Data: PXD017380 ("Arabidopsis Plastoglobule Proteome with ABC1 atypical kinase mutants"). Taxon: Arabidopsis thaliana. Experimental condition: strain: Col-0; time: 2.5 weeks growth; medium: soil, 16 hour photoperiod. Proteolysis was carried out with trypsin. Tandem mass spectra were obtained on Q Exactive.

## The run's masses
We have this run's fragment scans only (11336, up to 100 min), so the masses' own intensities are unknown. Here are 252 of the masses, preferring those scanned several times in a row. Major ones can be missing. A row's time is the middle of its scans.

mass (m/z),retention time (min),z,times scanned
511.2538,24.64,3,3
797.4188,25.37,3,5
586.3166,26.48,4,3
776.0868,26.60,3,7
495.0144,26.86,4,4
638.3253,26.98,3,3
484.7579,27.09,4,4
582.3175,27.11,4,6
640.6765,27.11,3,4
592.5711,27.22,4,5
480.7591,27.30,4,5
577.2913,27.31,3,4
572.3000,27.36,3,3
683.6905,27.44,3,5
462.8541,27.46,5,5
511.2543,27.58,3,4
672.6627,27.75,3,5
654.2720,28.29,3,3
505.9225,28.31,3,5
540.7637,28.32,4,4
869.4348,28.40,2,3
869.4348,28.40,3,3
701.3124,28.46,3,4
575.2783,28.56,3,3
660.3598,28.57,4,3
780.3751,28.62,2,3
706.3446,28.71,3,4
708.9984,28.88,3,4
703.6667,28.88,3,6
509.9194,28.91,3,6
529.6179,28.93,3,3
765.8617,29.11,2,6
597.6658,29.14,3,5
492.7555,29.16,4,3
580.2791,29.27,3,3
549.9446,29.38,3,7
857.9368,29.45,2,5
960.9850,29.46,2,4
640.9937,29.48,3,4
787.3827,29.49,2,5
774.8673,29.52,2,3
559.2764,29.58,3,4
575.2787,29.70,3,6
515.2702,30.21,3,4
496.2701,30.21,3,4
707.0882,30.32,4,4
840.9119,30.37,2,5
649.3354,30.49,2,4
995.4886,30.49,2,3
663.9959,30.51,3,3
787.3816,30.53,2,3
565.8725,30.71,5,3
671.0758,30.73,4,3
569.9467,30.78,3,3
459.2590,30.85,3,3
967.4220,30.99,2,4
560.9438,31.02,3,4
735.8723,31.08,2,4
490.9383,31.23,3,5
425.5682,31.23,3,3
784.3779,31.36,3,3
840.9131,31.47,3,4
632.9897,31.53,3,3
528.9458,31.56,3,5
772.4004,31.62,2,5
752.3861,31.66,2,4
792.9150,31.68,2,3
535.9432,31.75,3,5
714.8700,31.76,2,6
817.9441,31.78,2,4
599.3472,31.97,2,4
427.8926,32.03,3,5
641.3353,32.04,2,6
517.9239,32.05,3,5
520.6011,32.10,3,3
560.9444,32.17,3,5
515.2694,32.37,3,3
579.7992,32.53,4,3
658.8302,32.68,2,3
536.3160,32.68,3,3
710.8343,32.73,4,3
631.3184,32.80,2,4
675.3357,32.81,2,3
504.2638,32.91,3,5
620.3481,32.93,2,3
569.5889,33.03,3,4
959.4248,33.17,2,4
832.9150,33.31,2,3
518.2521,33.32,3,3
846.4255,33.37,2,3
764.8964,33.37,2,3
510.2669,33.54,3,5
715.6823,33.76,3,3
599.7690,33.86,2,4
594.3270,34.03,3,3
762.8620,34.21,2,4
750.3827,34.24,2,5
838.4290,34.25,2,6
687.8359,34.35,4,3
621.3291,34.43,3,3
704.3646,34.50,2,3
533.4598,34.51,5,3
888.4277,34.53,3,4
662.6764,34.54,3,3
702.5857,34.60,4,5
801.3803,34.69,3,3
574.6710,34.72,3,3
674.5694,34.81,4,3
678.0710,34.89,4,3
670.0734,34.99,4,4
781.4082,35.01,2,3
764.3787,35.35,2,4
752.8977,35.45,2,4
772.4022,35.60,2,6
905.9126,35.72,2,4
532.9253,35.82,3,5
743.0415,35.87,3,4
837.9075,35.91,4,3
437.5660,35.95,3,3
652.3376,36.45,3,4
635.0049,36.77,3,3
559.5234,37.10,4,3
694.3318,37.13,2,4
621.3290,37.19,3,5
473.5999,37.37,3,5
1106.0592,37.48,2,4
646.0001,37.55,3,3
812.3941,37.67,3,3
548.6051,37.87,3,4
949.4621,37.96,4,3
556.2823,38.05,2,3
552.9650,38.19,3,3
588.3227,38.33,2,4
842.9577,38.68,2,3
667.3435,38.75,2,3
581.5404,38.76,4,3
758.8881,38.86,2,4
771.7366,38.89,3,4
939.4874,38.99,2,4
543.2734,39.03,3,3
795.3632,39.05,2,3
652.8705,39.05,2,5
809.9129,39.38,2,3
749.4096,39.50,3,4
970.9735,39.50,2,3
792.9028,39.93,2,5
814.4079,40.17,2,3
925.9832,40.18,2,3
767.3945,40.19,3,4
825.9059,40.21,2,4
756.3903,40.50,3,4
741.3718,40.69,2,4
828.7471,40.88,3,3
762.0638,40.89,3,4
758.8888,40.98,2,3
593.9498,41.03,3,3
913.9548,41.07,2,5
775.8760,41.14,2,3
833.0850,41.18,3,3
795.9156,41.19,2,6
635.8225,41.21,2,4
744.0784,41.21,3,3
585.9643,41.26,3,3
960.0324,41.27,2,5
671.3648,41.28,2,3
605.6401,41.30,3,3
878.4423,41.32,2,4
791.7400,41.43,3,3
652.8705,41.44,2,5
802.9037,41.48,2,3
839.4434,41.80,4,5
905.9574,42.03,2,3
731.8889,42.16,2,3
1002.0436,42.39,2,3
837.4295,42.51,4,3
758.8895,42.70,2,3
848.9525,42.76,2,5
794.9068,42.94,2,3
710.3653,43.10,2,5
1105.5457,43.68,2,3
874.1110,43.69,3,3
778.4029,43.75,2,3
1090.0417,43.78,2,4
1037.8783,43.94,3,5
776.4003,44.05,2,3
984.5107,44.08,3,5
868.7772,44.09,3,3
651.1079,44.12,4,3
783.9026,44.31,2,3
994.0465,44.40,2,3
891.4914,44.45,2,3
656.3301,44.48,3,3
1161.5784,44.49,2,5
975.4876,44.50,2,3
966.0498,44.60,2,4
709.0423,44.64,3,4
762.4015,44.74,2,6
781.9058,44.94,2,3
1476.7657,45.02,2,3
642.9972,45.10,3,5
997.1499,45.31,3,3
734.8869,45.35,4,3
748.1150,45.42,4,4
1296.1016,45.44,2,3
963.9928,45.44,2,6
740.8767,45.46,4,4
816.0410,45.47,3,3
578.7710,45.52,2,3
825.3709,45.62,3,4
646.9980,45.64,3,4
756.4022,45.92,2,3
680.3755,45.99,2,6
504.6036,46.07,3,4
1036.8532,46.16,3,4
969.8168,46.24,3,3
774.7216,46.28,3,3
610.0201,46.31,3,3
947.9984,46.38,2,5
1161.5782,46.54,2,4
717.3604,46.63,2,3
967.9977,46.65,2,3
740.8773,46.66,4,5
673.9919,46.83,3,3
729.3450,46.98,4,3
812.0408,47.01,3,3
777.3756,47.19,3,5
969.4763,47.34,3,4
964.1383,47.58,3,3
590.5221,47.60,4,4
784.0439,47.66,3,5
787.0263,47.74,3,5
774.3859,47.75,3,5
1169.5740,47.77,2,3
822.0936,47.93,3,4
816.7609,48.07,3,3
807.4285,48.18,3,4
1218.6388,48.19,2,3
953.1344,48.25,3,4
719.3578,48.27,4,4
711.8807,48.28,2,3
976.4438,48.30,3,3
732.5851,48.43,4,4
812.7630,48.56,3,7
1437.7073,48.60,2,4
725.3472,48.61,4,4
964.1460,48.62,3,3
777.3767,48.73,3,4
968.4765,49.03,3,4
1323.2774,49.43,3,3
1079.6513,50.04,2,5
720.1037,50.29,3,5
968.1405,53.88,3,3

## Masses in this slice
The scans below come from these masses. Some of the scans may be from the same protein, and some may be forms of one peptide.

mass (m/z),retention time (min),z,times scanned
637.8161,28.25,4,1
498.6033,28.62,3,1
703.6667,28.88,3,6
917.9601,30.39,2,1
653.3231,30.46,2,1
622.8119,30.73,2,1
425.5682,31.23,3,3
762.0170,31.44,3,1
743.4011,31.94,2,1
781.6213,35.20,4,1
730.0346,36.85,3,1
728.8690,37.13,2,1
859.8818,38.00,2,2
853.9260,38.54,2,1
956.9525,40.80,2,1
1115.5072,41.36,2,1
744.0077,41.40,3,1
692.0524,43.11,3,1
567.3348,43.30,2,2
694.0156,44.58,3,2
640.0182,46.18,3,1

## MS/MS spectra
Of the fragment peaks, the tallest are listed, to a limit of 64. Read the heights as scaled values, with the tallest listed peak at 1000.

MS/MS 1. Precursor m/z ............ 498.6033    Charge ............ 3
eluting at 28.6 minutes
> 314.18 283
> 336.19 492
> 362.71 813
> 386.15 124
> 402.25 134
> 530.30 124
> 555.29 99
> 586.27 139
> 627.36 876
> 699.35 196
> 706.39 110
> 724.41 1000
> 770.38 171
Ion assignments:
- 402.25: y3
- 530.30: y4
- 627.36: y5
- 314.18: y5++
- 724.41: y6
- 362.71: y6++
- 586.27: b5
- 699.35: b6
- 770.38: b7
- 706.39: b7-CH4SO
- 386.15: internal-THM[Oxidation]
Proposed sequence: SITHM[Oxidation]LAPPQINR
Match confidence: near certain, 99%

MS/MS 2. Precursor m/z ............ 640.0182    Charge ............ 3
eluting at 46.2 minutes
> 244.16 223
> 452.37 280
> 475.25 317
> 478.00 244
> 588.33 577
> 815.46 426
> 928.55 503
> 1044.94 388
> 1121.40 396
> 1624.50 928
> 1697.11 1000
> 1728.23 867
Ion assignments:
- 475.25: y4
- 588.33: y5
- 815.46: y7
- 928.55: y8
Proposed sequence: AGLFGTTAGDVLQVIDVNK
Match confidence: toss-up, 60%

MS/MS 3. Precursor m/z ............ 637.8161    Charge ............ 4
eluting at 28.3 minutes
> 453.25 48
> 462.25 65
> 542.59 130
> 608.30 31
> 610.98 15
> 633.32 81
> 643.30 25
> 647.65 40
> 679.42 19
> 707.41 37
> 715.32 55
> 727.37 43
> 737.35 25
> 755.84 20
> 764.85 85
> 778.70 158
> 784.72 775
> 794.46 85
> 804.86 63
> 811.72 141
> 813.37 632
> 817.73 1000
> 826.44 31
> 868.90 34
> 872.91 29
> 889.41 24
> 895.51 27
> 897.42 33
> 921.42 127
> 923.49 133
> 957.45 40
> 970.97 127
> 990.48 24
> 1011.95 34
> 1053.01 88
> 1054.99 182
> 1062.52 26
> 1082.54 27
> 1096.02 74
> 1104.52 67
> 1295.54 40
Ion assignments:
- 608.30: y5
- 737.35: y6
- 715.32: y11++
- 764.85: y12++
- 813.37: y13++
- 542.59: y13+++
- 921.42: y15++
- 1054.99: y18++
- 784.72: y20+++
- 817.73: y21+++
- 707.41: b7
- 794.46: b8
- 923.49: b9
- 462.25: b9++
- 970.97: b17++
- 647.65: b17+++
- 755.84: y12-H2O++
- 804.86: y13-NH3++
- 868.90: y14-H2O++
- 453.25: b9-H2O++
- 679.42: a7
- 633.32: parent-H2O++++
Proposed sequence: PVSRPVASEPVDREYEEYNSPK
Match confidence: very likely, 90%

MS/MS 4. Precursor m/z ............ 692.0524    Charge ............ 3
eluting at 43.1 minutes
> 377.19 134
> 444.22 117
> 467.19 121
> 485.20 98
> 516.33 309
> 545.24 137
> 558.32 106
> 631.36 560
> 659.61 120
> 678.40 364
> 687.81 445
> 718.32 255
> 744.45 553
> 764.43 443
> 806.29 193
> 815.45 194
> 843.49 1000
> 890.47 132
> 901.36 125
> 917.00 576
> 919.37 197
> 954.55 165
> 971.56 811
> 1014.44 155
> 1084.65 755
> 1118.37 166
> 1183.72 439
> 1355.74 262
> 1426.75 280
Ion assignments:
- 516.33: y4
- 631.36: y5
- 744.45: y6
- 971.56: y8
- 1084.65: y9
- 1183.72: y10
- 678.40: y12++
- 764.43: y14++
- 917.00: y17++
- 954.55: y8-NH3
- 1426.75: b15-NH3
Proposed sequence: AGLFGTTAGDVLQVIDVNKR
Match confidence: very likely, 90%

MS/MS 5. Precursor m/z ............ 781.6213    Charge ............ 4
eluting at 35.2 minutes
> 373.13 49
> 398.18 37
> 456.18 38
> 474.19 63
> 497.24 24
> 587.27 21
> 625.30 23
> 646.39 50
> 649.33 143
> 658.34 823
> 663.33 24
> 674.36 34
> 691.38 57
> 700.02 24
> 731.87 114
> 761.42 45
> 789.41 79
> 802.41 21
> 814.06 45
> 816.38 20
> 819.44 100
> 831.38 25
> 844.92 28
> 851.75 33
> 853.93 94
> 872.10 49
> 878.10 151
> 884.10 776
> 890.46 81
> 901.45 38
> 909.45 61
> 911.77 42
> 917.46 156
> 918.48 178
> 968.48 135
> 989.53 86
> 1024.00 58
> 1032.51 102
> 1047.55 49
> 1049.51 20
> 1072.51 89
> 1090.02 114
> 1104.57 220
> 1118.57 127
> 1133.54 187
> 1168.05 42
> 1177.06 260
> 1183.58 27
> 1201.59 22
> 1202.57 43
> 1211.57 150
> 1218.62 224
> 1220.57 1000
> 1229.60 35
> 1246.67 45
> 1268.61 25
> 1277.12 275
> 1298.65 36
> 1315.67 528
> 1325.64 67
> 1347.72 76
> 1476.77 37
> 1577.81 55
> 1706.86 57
Ion assignments:
- 646.39: y5
- 761.42: y6
- 890.46: y7
- 989.53: y8
- 1118.57: y9
- 1246.67: y10
- 1347.72: y11
- 674.36: y11++
- 1476.77: y12
- 1577.81: y13
- 789.41: y13++
- 1706.86: y14
- 853.93: y14++
- 968.48: y16++
- 1032.51: y17++
- 1090.02: y18++
- 1133.54: y19++
- 1177.06: y20++
- 1220.57: y21++
- 814.06: y21+++
- 1277.12: y22++
- 851.75: y22+++
- 1325.64: y23++
- 884.10: y23+++
- 373.13: b4
- 474.19: b5
- 844.92: y14-H2O++
- 909.45: y15-NH3++
- 1024.00: y17-NH3++
- 1168.05: y20-H2O++
- 1211.57: y21-H2O++
- 1268.61: y22-NH3++
- 456.18: b5-H2O
- 587.27: internal-PLSSSD
Proposed sequence: DDAATPLSSSDQTQETETKEVEDTIEKR
Match confidence: near certain, 99%

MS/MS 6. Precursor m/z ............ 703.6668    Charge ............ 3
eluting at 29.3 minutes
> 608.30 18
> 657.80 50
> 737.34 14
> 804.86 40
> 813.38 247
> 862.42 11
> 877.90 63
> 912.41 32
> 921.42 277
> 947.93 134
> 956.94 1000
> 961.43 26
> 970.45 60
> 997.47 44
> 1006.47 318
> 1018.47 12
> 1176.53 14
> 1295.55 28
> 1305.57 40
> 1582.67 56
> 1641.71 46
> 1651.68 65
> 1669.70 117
Compared with scan 3, this peptide measures about 439.26 Da lighter. The peaks in common include that scan's y6, y13++ and y15++.
Ion assignments:
- 737.34: y6
- 657.80: y10++
- 813.38: y13++
- 877.90: y14++
- 921.42: y15++
- 956.94: y16++
- 1006.47: y17++
- 804.86: y13-NH3++
- 912.41: y15-H2O++
- 947.93: y16-H2O++
- 997.47: y17-H2O++
Proposed sequence: PVASEPVDREYEEYNSPK
Match confidence: very likely, 90%

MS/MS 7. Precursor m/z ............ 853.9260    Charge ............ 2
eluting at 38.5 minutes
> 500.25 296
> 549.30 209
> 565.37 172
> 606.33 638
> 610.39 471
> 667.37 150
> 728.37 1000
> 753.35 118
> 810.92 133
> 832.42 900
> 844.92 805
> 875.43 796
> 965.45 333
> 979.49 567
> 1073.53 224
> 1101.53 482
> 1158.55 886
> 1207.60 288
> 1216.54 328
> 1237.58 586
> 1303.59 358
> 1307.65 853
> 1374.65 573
Ion assignments:
- 549.30: y5
- 606.33: y6
- 832.42: y8
- 979.49: y9
- 1207.60: y11
- 500.25: b4
- 728.37: b6
- 875.43: b7
- 1101.53: b9
- 1158.55: b10
- 1237.58: b11-H2O
- 1073.53: a9
- 844.92: parent-H2O++
Proposed sequence: RLDDIDFPEGPFGTK
Match confidence: very likely, 90%

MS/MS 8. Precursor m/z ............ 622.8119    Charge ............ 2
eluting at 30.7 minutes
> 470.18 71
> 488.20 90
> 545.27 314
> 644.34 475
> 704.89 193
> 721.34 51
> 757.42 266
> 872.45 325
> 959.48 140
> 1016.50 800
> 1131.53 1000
Ion assignments:
- 545.27: y5
- 644.34: y6
- 757.42: y7
- 872.45: y8
- 959.48: y9
- 1016.50: y10
- 1131.53: y11
- 488.20: b5
Proposed sequence: IDGSDIVSEGPR
Match confidence: near certain, 99%

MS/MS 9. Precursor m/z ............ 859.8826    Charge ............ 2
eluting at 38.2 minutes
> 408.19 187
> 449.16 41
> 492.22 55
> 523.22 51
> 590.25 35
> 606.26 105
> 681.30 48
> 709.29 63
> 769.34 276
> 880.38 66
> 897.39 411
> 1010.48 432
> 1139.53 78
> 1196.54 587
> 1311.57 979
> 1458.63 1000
Ion assignments:
- 492.22: y4
- 606.26: y5
- 769.34: y6
- 897.39: y7
- 1010.48: y8
- 1139.53: y9
- 1196.54: y10
- 1311.57: y11
- 1458.63: y12
- 408.19: b3
- 523.22: b4
- 709.29: b6
- 590.25: y10-NH3++
- 681.30: a6
Proposed sequence: M[Oxidation]LFDGEIQYNMDAR
Match confidence: near certain, 99%

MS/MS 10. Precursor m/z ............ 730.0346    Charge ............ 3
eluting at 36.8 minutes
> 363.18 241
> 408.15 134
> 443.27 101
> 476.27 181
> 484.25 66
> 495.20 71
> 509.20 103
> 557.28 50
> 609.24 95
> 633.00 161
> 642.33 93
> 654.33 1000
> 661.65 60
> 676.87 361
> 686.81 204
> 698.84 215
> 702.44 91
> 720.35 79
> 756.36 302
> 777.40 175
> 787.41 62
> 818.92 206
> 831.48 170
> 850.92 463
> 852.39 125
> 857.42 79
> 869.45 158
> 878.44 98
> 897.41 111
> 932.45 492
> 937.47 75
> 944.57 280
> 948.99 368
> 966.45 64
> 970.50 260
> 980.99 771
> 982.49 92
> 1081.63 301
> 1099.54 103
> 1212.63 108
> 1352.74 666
Ion assignments:
- 476.27: y4
- 702.44: y6
- 831.48: y7
- 944.57: y8
- 1081.63: y9
- 1352.74: y11
- 676.87: y11++
- 777.40: y13++
- 850.92: y14++
- 932.45: y15++
- 980.99: y16++
- 818.92: y14-CH4SO++
- 948.99: y16-CH4SO++
- 609.24: internal-PYM[Oxidation]SN
Proposed sequence: INPYM[Oxidation]SNPC[Propionamide]HIELILSEK
Match confidence: likely, 75%

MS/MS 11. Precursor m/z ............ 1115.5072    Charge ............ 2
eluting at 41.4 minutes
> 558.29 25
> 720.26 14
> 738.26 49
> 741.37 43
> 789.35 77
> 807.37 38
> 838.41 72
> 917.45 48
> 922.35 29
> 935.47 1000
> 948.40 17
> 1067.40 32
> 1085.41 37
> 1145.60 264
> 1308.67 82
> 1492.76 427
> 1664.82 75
Ion assignments:
- 741.37: y6
- 838.41: y7
- 935.47: y8
- 1145.60: y10
- 1308.67: y11
- 1492.76: y13
- 1664.82: y15
- 738.26: b7
- 922.35: b9
- 1085.41: b10
- 917.45: y8-H2O
- 720.26: b7-H2O
- 1067.40: b10-H2O
- 558.29: internal-PSYPI
Proposed sequence: YDESAGDPSYPIPPGFQFDK
Match confidence: very likely, 90%

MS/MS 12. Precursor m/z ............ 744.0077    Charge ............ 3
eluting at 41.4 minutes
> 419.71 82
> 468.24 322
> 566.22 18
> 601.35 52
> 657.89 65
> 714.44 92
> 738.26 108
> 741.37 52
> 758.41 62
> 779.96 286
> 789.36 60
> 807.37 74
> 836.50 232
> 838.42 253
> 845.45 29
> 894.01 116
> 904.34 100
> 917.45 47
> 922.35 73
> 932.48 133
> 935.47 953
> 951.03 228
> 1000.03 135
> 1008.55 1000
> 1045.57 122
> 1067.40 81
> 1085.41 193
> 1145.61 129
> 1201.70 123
Same neutral mass as scan 11, in a different charge state and at about the same time. Shared peaks include scan 11's b7, b9, b10, y6, y7, y8 and y10.
Ion assignments:
- 741.37: y6
- 838.42: y7
- 419.71: y7++
- 935.47: y8
- 468.24: y8++
- 1145.61: y10
- 566.22: b5
- 738.26: b7
- 922.35: b9
- 1085.41: b10
- 917.45: y8-H2O
- 904.34: b9-H2O
- 1067.40: b10-H2O
Proposed sequence: YDESAGDPSYPIPPGFQFDK
Match confidence: very likely, 90%

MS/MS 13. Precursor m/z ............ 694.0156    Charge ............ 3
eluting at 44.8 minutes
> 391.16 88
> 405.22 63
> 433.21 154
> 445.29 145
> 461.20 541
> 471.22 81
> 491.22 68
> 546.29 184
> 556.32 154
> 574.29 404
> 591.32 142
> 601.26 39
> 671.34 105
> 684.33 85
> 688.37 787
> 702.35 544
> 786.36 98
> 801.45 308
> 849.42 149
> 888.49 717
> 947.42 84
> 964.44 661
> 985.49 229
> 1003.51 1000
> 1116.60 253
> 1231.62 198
Ion assignments:
- 688.37: y6
- 801.45: y7
- 888.49: y8
- 1003.51: y9
- 1116.60: y10
- 1231.62: y11
- 461.20: b4
- 574.29: b5
- 702.35: b6
- 849.42: b7
- 964.44: b8
- 671.34: y6-NH3
- 985.49: y9-H2O
- 684.33: b6-H2O
- 947.42: b8-NH3
- 433.21: a4
- 546.29: a5
- 391.16: internal-QFD
- 471.22: internal-LDQN
Proposed sequence: PAEYLQFDLDSLDQNLAK
Match confidence: toss-up, 50%
Alternative assignments: PAEYLQFDIDSLDQNLAK, toss-up, 50%

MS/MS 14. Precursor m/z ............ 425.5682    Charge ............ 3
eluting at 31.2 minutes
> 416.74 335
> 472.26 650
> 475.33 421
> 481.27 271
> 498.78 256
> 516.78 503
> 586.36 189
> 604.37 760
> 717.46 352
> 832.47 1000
Ion assignments:
- 475.33: y4
- 604.37: y5
- 717.46: y6
- 416.74: y7++
- 481.27: y8++
- 516.78: y9++
- 586.36: y5-H2O
- 472.26: y8-H2O++
Proposed sequence: ELAEDIESLKK
Match confidence: near certain, 99%

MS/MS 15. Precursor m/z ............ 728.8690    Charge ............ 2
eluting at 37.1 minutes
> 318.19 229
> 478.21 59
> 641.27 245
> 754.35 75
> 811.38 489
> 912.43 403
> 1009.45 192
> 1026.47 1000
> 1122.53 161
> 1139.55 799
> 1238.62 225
Ion assignments:
- 478.21: y3
- 641.27: y4
- 754.35: y5
- 811.38: y6
- 912.43: y7
- 1026.47: y8
- 1139.55: y9
- 1238.62: y10
- 1009.45: y8-NH3
- 1122.53: y9-NH3
Proposed sequence: FAVLNTGIYE[Methyl]C[Carbamidomethyl]R
Match confidence: likely, 80%
Alternative assignments: FAVLNTGIYEC[Carbamidomethyl]R[Methyl], long shot, 10%

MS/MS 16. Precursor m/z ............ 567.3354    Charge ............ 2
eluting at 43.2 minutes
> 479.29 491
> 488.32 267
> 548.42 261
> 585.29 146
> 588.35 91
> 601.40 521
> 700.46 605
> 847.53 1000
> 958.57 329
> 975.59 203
Ion assignments:
- 601.40: y5
- 700.46: y6
- 847.53: y7
- 975.59: y8
- 958.57: y8-NH3
- 479.29: y8-H2O++
Proposed sequence: SAQFVLDLLK
Match confidence: very likely, 90%

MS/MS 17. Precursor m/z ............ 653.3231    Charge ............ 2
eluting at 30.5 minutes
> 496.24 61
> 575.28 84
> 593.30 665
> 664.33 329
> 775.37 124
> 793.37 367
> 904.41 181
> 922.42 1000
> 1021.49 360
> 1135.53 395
Ion assignments:
- 496.24: y4
- 664.33: y6
- 793.37: y7
- 922.42: y8
- 1021.49: y9
- 1135.53: y10
- 575.28: y5-H2O
- 775.37: y7-H2O
- 904.41: y8-H2O
Proposed sequence: AVNVEEAPSDFK
Match confidence: near certain, 99%

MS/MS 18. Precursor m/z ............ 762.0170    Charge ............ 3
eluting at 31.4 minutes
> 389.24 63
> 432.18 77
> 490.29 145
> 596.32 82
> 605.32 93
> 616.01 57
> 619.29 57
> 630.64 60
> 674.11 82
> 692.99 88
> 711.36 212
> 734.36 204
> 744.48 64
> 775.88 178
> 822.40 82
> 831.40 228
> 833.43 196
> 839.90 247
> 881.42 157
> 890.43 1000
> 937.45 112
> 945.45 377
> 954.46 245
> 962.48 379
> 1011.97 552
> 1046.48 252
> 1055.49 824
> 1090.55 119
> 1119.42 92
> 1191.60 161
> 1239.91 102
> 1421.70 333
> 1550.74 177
Ion assignments:
- 389.24: y3
- 490.29: y4
- 605.32: y5
- 734.36: y6
- 833.43: y7
- 962.48: y8
- 1090.55: y9
- 1191.60: y10
- 596.32: y10++
- 1421.70: y12
- 711.36: y12++
- 1550.74: y13
- 775.88: y13++
- 839.90: y14++
- 890.43: y15++
- 954.46: y16++
- 1011.97: y17++
- 1055.49: y18++
- 945.45: y8-NH3
- 831.40: y14-NH3++
- 881.42: y15-H2O++
- 1046.48: y18-H2O++
- 432.18: internal-SDQT
Proposed sequence: SSSDQTQETETKEVEDTIEK
Match confidence: near certain, 99%

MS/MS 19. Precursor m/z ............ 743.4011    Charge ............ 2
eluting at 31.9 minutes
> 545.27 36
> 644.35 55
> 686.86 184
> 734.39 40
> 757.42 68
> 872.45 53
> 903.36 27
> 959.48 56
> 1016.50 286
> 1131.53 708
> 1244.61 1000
Relative to scan 8, this peptide measures about 241.18 Da heavier. Recurring here: that scan's y5, y7, y8, y9, y10 and y11.
Ion assignments:
- 545.27: y5
- 757.42: y7
- 872.45: y8
- 959.48: y9
- 1016.50: y10
- 1131.53: y11
- 1244.61: y12
- 686.86: y13++
Proposed sequence: LKIDGSDIVSEGPR
Match confidence: near certain, 99%

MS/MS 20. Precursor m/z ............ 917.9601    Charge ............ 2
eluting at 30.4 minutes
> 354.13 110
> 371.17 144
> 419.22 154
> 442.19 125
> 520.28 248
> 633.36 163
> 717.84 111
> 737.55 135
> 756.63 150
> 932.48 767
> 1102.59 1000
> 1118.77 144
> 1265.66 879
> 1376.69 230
Ion assignments:
- 419.22: y4
- 520.28: y5
- 633.36: y6
- 932.48: y10
- 1102.59: y12
- 1265.66: y13
- 1376.69: y14-NH3
- 371.17: internal-QNQ
Proposed sequence: AQNQQYGLGGNALTSGQK
Match confidence: very likely, 90%

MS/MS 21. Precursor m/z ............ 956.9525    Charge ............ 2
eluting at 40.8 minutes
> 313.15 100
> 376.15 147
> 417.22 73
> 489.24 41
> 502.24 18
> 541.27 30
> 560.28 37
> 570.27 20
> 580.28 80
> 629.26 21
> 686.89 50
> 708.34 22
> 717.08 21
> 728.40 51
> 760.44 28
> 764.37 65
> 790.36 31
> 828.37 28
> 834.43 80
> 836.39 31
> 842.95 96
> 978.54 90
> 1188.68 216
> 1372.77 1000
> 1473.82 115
Ion assignments:
- 580.28: y6
- 708.34: y7
- 836.39: y8
- 376.15: b3
- 489.24: b4
- 560.28: b5
- 764.37: b7
Proposed sequence: M[Oxidation]VEIAGFAQNQQYGLGGN
Match confidence: very likely, 90%

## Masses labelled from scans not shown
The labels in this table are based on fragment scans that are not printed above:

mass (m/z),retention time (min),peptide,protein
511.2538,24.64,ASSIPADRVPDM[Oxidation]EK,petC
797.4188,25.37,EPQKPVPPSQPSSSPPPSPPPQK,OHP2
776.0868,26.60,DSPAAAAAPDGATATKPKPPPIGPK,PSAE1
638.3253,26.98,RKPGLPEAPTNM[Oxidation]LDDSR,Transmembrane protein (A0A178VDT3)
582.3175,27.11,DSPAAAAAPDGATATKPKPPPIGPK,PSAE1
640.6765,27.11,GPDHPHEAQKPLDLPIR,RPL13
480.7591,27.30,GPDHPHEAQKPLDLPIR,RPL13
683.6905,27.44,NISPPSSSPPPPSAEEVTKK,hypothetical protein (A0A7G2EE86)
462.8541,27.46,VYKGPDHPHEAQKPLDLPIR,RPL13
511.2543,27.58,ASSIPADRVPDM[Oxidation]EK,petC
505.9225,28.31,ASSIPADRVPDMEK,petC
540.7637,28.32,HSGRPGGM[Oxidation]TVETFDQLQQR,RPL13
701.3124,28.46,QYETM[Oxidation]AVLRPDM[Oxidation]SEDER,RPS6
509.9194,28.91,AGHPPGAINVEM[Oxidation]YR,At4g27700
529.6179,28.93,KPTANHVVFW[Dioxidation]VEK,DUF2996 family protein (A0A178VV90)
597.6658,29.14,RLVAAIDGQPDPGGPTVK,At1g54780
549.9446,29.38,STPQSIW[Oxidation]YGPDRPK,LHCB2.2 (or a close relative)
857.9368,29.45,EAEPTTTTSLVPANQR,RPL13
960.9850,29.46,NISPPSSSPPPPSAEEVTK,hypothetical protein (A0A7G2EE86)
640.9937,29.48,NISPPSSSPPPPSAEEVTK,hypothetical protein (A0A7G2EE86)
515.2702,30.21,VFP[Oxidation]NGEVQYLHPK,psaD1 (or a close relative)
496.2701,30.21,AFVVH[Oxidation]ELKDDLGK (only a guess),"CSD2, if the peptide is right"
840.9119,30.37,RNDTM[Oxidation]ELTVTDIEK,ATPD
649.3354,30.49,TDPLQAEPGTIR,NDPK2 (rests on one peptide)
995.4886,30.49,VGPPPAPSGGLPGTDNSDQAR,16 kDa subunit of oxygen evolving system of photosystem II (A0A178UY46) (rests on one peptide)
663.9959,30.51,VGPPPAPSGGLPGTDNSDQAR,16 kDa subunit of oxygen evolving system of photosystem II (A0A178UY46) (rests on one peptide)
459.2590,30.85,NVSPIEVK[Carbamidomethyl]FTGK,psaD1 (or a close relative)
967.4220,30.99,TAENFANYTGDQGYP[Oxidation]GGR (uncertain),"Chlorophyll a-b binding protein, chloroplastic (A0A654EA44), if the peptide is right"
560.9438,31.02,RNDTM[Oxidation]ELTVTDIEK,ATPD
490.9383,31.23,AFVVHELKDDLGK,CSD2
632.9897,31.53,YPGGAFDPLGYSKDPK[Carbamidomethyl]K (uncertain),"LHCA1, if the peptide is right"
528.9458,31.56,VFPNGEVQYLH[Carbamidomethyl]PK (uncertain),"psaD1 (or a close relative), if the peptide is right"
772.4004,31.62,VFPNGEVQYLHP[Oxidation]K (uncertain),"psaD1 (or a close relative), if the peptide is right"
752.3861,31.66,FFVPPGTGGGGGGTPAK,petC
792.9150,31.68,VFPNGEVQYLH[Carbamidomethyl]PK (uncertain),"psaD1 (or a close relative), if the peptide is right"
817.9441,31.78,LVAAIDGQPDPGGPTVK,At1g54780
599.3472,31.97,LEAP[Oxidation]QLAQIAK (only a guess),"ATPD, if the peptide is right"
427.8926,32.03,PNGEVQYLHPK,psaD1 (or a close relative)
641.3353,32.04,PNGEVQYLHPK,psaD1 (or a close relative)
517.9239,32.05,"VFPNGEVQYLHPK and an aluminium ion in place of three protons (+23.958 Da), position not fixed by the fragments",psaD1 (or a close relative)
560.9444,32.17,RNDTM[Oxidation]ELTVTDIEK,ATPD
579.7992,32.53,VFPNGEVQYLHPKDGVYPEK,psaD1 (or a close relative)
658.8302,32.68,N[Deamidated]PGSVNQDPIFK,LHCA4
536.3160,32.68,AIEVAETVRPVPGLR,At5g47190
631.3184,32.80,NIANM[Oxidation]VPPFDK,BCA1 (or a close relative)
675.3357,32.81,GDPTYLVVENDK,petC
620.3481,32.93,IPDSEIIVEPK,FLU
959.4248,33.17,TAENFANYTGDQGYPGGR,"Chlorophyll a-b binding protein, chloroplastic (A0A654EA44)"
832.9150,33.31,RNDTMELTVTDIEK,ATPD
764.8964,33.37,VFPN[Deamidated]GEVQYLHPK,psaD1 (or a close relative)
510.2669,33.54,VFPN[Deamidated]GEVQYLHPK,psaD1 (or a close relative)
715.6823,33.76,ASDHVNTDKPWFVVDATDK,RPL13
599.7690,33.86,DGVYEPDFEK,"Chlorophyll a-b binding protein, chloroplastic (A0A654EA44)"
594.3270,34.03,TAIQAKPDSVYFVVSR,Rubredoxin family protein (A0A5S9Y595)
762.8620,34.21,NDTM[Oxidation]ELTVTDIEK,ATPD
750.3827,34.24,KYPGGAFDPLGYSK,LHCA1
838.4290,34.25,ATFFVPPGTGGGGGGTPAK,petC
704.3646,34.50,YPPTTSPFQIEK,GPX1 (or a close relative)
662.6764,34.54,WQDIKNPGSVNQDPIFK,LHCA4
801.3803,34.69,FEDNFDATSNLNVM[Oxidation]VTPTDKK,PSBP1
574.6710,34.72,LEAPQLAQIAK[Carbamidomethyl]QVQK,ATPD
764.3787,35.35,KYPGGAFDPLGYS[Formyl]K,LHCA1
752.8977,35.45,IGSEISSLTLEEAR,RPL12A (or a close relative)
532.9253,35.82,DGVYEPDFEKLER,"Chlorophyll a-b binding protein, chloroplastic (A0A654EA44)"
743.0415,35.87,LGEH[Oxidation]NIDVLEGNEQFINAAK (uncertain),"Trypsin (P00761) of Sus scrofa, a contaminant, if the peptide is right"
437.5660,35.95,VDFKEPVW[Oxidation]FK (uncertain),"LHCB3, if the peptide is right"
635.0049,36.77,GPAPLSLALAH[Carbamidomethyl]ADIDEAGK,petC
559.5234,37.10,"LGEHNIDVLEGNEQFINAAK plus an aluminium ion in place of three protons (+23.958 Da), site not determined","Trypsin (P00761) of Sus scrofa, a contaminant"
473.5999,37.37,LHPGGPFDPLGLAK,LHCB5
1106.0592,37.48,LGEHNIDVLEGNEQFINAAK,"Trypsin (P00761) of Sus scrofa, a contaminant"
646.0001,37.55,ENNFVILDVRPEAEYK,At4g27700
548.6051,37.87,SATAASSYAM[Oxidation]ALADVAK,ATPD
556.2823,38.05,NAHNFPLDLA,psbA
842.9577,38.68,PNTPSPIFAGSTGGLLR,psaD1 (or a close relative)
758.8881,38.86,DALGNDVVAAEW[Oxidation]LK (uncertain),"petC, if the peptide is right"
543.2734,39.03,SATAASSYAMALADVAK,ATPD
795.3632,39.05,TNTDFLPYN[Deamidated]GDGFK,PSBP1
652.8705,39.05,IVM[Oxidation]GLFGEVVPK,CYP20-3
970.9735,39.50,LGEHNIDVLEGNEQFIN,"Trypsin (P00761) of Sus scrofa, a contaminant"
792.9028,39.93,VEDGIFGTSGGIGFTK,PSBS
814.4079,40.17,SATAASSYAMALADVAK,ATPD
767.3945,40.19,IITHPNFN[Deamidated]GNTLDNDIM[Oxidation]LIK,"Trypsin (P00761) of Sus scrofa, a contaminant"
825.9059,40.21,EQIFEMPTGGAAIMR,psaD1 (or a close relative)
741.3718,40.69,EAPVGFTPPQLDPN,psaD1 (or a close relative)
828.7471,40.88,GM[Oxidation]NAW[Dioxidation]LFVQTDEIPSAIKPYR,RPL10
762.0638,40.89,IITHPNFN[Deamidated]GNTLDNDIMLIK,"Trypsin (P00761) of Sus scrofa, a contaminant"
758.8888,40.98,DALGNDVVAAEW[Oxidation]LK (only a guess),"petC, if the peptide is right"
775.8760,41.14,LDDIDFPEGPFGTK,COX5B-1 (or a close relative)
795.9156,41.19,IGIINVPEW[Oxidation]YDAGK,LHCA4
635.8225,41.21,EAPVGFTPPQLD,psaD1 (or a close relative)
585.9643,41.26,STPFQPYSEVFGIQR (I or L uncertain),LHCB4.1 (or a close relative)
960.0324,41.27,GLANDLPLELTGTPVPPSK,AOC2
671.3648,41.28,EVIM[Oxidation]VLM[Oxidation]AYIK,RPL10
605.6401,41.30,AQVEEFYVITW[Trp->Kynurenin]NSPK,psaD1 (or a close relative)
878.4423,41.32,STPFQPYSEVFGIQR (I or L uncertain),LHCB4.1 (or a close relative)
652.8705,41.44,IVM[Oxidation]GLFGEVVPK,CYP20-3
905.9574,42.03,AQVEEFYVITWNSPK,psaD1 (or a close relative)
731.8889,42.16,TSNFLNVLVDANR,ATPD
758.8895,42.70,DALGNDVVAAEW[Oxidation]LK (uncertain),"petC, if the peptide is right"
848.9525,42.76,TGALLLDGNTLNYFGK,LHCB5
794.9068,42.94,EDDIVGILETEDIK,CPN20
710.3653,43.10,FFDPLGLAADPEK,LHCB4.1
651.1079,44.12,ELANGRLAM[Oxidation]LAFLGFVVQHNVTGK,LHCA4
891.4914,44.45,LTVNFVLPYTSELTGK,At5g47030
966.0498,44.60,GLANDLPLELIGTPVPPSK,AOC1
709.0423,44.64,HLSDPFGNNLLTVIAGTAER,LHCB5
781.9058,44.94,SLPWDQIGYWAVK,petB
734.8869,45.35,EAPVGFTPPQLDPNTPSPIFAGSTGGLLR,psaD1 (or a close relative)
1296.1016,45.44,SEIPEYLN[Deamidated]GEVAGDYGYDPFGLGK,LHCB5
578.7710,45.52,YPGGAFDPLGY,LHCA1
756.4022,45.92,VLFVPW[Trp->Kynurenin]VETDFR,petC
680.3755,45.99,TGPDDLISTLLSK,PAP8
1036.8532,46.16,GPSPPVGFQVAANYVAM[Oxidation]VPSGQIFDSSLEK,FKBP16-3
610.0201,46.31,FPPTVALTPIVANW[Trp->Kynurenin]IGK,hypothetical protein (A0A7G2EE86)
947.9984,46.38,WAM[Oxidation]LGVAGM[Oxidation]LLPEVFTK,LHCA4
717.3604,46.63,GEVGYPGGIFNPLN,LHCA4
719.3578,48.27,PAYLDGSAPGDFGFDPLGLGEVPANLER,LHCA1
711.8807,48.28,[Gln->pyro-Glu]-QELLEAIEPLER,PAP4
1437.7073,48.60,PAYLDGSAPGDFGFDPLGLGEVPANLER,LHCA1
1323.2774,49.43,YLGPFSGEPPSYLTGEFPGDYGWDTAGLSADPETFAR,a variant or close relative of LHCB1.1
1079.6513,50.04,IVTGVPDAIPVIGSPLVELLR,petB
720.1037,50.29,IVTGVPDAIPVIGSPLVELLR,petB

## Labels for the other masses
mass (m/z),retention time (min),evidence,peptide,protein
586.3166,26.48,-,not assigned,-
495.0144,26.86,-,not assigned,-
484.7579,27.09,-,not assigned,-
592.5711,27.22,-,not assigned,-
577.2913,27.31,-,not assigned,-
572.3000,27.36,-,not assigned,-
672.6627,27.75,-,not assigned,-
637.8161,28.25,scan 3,PVSRPVASEPVDREYEEYNSPK,LIR1
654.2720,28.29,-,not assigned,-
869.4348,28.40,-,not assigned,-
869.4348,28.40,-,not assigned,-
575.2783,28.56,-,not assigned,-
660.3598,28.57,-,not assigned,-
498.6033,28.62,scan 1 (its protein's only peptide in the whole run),SITHM[Oxidation]LAPPQINR,CENH3 (rests on one peptide)
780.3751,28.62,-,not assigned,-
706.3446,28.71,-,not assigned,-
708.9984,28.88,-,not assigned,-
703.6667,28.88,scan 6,PVASEPVDREYEEYNSPK,LIR1
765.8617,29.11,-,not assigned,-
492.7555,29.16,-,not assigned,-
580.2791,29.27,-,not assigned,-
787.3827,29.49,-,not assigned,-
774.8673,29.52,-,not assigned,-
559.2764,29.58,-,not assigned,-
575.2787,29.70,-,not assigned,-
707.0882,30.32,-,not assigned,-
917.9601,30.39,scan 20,AQNQQYGLGGNALTSGQK,hypothetical protein (A0A178W6Q7)
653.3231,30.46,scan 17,AVNVEEAPSDFK,PRXIIF
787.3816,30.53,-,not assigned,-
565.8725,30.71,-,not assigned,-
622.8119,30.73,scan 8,IDGSDIVSEGPR,PGRL1A
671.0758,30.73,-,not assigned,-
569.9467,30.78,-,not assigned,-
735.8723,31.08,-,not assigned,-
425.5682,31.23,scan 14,ELAEDIESLKK,CURT1A
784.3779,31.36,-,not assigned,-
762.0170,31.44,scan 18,SSSDQTQETETKEVEDTIEK,hypothetical protein (A0A178W6Q7)
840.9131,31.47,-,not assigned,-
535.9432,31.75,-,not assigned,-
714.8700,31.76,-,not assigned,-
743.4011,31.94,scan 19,LKIDGSDIVSEGPR,PGRL1A
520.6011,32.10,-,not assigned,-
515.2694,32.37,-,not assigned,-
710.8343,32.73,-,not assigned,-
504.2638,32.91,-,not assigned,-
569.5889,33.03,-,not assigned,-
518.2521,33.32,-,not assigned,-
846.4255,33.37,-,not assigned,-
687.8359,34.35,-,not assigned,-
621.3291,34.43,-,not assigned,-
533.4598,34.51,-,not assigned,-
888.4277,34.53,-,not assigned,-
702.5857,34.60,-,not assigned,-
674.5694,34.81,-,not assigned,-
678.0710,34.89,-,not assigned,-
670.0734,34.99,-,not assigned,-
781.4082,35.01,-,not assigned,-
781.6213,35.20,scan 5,DDAATPLSSSDQTQETETKEVEDTIEKR,hypothetical protein (A0A178W6Q7)
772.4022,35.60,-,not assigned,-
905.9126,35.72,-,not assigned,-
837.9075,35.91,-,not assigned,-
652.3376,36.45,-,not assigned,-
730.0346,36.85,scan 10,INPYM[Oxidation]SNPC[Propionamide]HIELILSEK (uncertain),"RPL17A (or a close relative), if the peptide is right"
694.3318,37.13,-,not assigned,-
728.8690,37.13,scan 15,FAVLNTGIYE[Methyl]C[Carbamidomethyl]R (site uncertain),hypothetical protein (A0A178W6Q7)
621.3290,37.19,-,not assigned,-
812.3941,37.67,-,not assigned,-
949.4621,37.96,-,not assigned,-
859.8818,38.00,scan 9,M[Oxidation]LFDGEIQYNMDAR,ndhM
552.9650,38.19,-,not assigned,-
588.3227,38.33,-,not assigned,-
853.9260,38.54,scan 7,RLDDIDFPEGPFGTK,COX5B-1
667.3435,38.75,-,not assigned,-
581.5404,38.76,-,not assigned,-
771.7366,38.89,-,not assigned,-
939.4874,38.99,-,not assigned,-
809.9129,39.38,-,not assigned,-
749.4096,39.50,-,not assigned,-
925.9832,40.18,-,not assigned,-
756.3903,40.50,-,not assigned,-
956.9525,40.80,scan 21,M[Oxidation]VEIAGFAQNQQYGLGGN,hypothetical protein (A0A178W6Q7)
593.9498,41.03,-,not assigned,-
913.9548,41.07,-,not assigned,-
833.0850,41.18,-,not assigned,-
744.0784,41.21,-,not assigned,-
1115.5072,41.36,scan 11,YDESAGDPSYPIPPGFQFDK,hypothetical protein (A0A178W6Q7)
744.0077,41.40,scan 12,YDESAGDPSYPIPPGFQFDK,hypothetical protein (A0A178W6Q7)
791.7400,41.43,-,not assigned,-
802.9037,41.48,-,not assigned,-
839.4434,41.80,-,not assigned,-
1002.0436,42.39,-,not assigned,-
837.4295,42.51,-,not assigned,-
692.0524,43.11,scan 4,AGLFGTTAGDVLQVIDVNKR,PAP11
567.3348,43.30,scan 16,SAQFVLDLLK,RPL17A (or a close relative)
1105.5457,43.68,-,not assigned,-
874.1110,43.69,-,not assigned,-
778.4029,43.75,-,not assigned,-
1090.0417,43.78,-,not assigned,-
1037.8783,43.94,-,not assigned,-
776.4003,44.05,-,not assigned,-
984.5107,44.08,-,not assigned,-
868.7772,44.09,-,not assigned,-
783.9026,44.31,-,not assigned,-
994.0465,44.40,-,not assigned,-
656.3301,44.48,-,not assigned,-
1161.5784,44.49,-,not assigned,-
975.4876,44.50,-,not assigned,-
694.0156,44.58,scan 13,PAEYLQFDLDSLDQNLAK (I or L uncertain),LHCB4.1 (or a close relative)
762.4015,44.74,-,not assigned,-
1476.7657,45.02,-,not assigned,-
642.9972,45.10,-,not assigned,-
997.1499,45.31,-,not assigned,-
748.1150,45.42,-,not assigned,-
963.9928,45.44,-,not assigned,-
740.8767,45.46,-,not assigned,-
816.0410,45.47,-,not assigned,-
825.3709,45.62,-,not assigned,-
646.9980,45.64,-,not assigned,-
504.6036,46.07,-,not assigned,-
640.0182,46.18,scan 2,AGLFGTTAGDVLQVIDVNK (uncertain),"PAP11, if the peptide is right"
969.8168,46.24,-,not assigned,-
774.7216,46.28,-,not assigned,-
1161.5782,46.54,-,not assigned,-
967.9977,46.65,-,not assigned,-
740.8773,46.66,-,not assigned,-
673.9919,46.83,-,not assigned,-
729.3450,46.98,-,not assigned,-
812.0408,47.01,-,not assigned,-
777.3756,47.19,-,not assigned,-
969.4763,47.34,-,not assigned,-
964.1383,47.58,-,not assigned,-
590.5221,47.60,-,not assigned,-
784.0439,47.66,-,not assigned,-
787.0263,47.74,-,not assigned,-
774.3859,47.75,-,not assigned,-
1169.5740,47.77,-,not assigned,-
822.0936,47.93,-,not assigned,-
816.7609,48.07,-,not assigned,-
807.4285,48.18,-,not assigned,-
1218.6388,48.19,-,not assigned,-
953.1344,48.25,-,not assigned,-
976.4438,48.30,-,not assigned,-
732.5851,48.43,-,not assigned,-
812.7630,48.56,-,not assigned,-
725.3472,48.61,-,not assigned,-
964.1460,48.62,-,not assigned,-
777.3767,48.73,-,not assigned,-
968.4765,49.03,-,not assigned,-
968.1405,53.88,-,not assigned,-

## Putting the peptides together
- Scans 3 and 6: 2 peptides of Light-regulated protein 1, chloroplastic (LIR1, Q96500). These scans cover residues 95-116 of its 141 residues.
- Scans 5, 11, 12, 15, 18, 20 and 21: 6 peptides of hypothetical protein (AXX17_At1g48980, A0A178W6Q7). These scans cover residues 59-86, 92-103, 109-128 and 149-173 of its 195 residues.
- Scans 8 and 19: 2 peptides of PGR5-like protein 1A, chloroplastic (PGRL1A, Q8H112). These scans cover residues 169-182 of its 324 residues.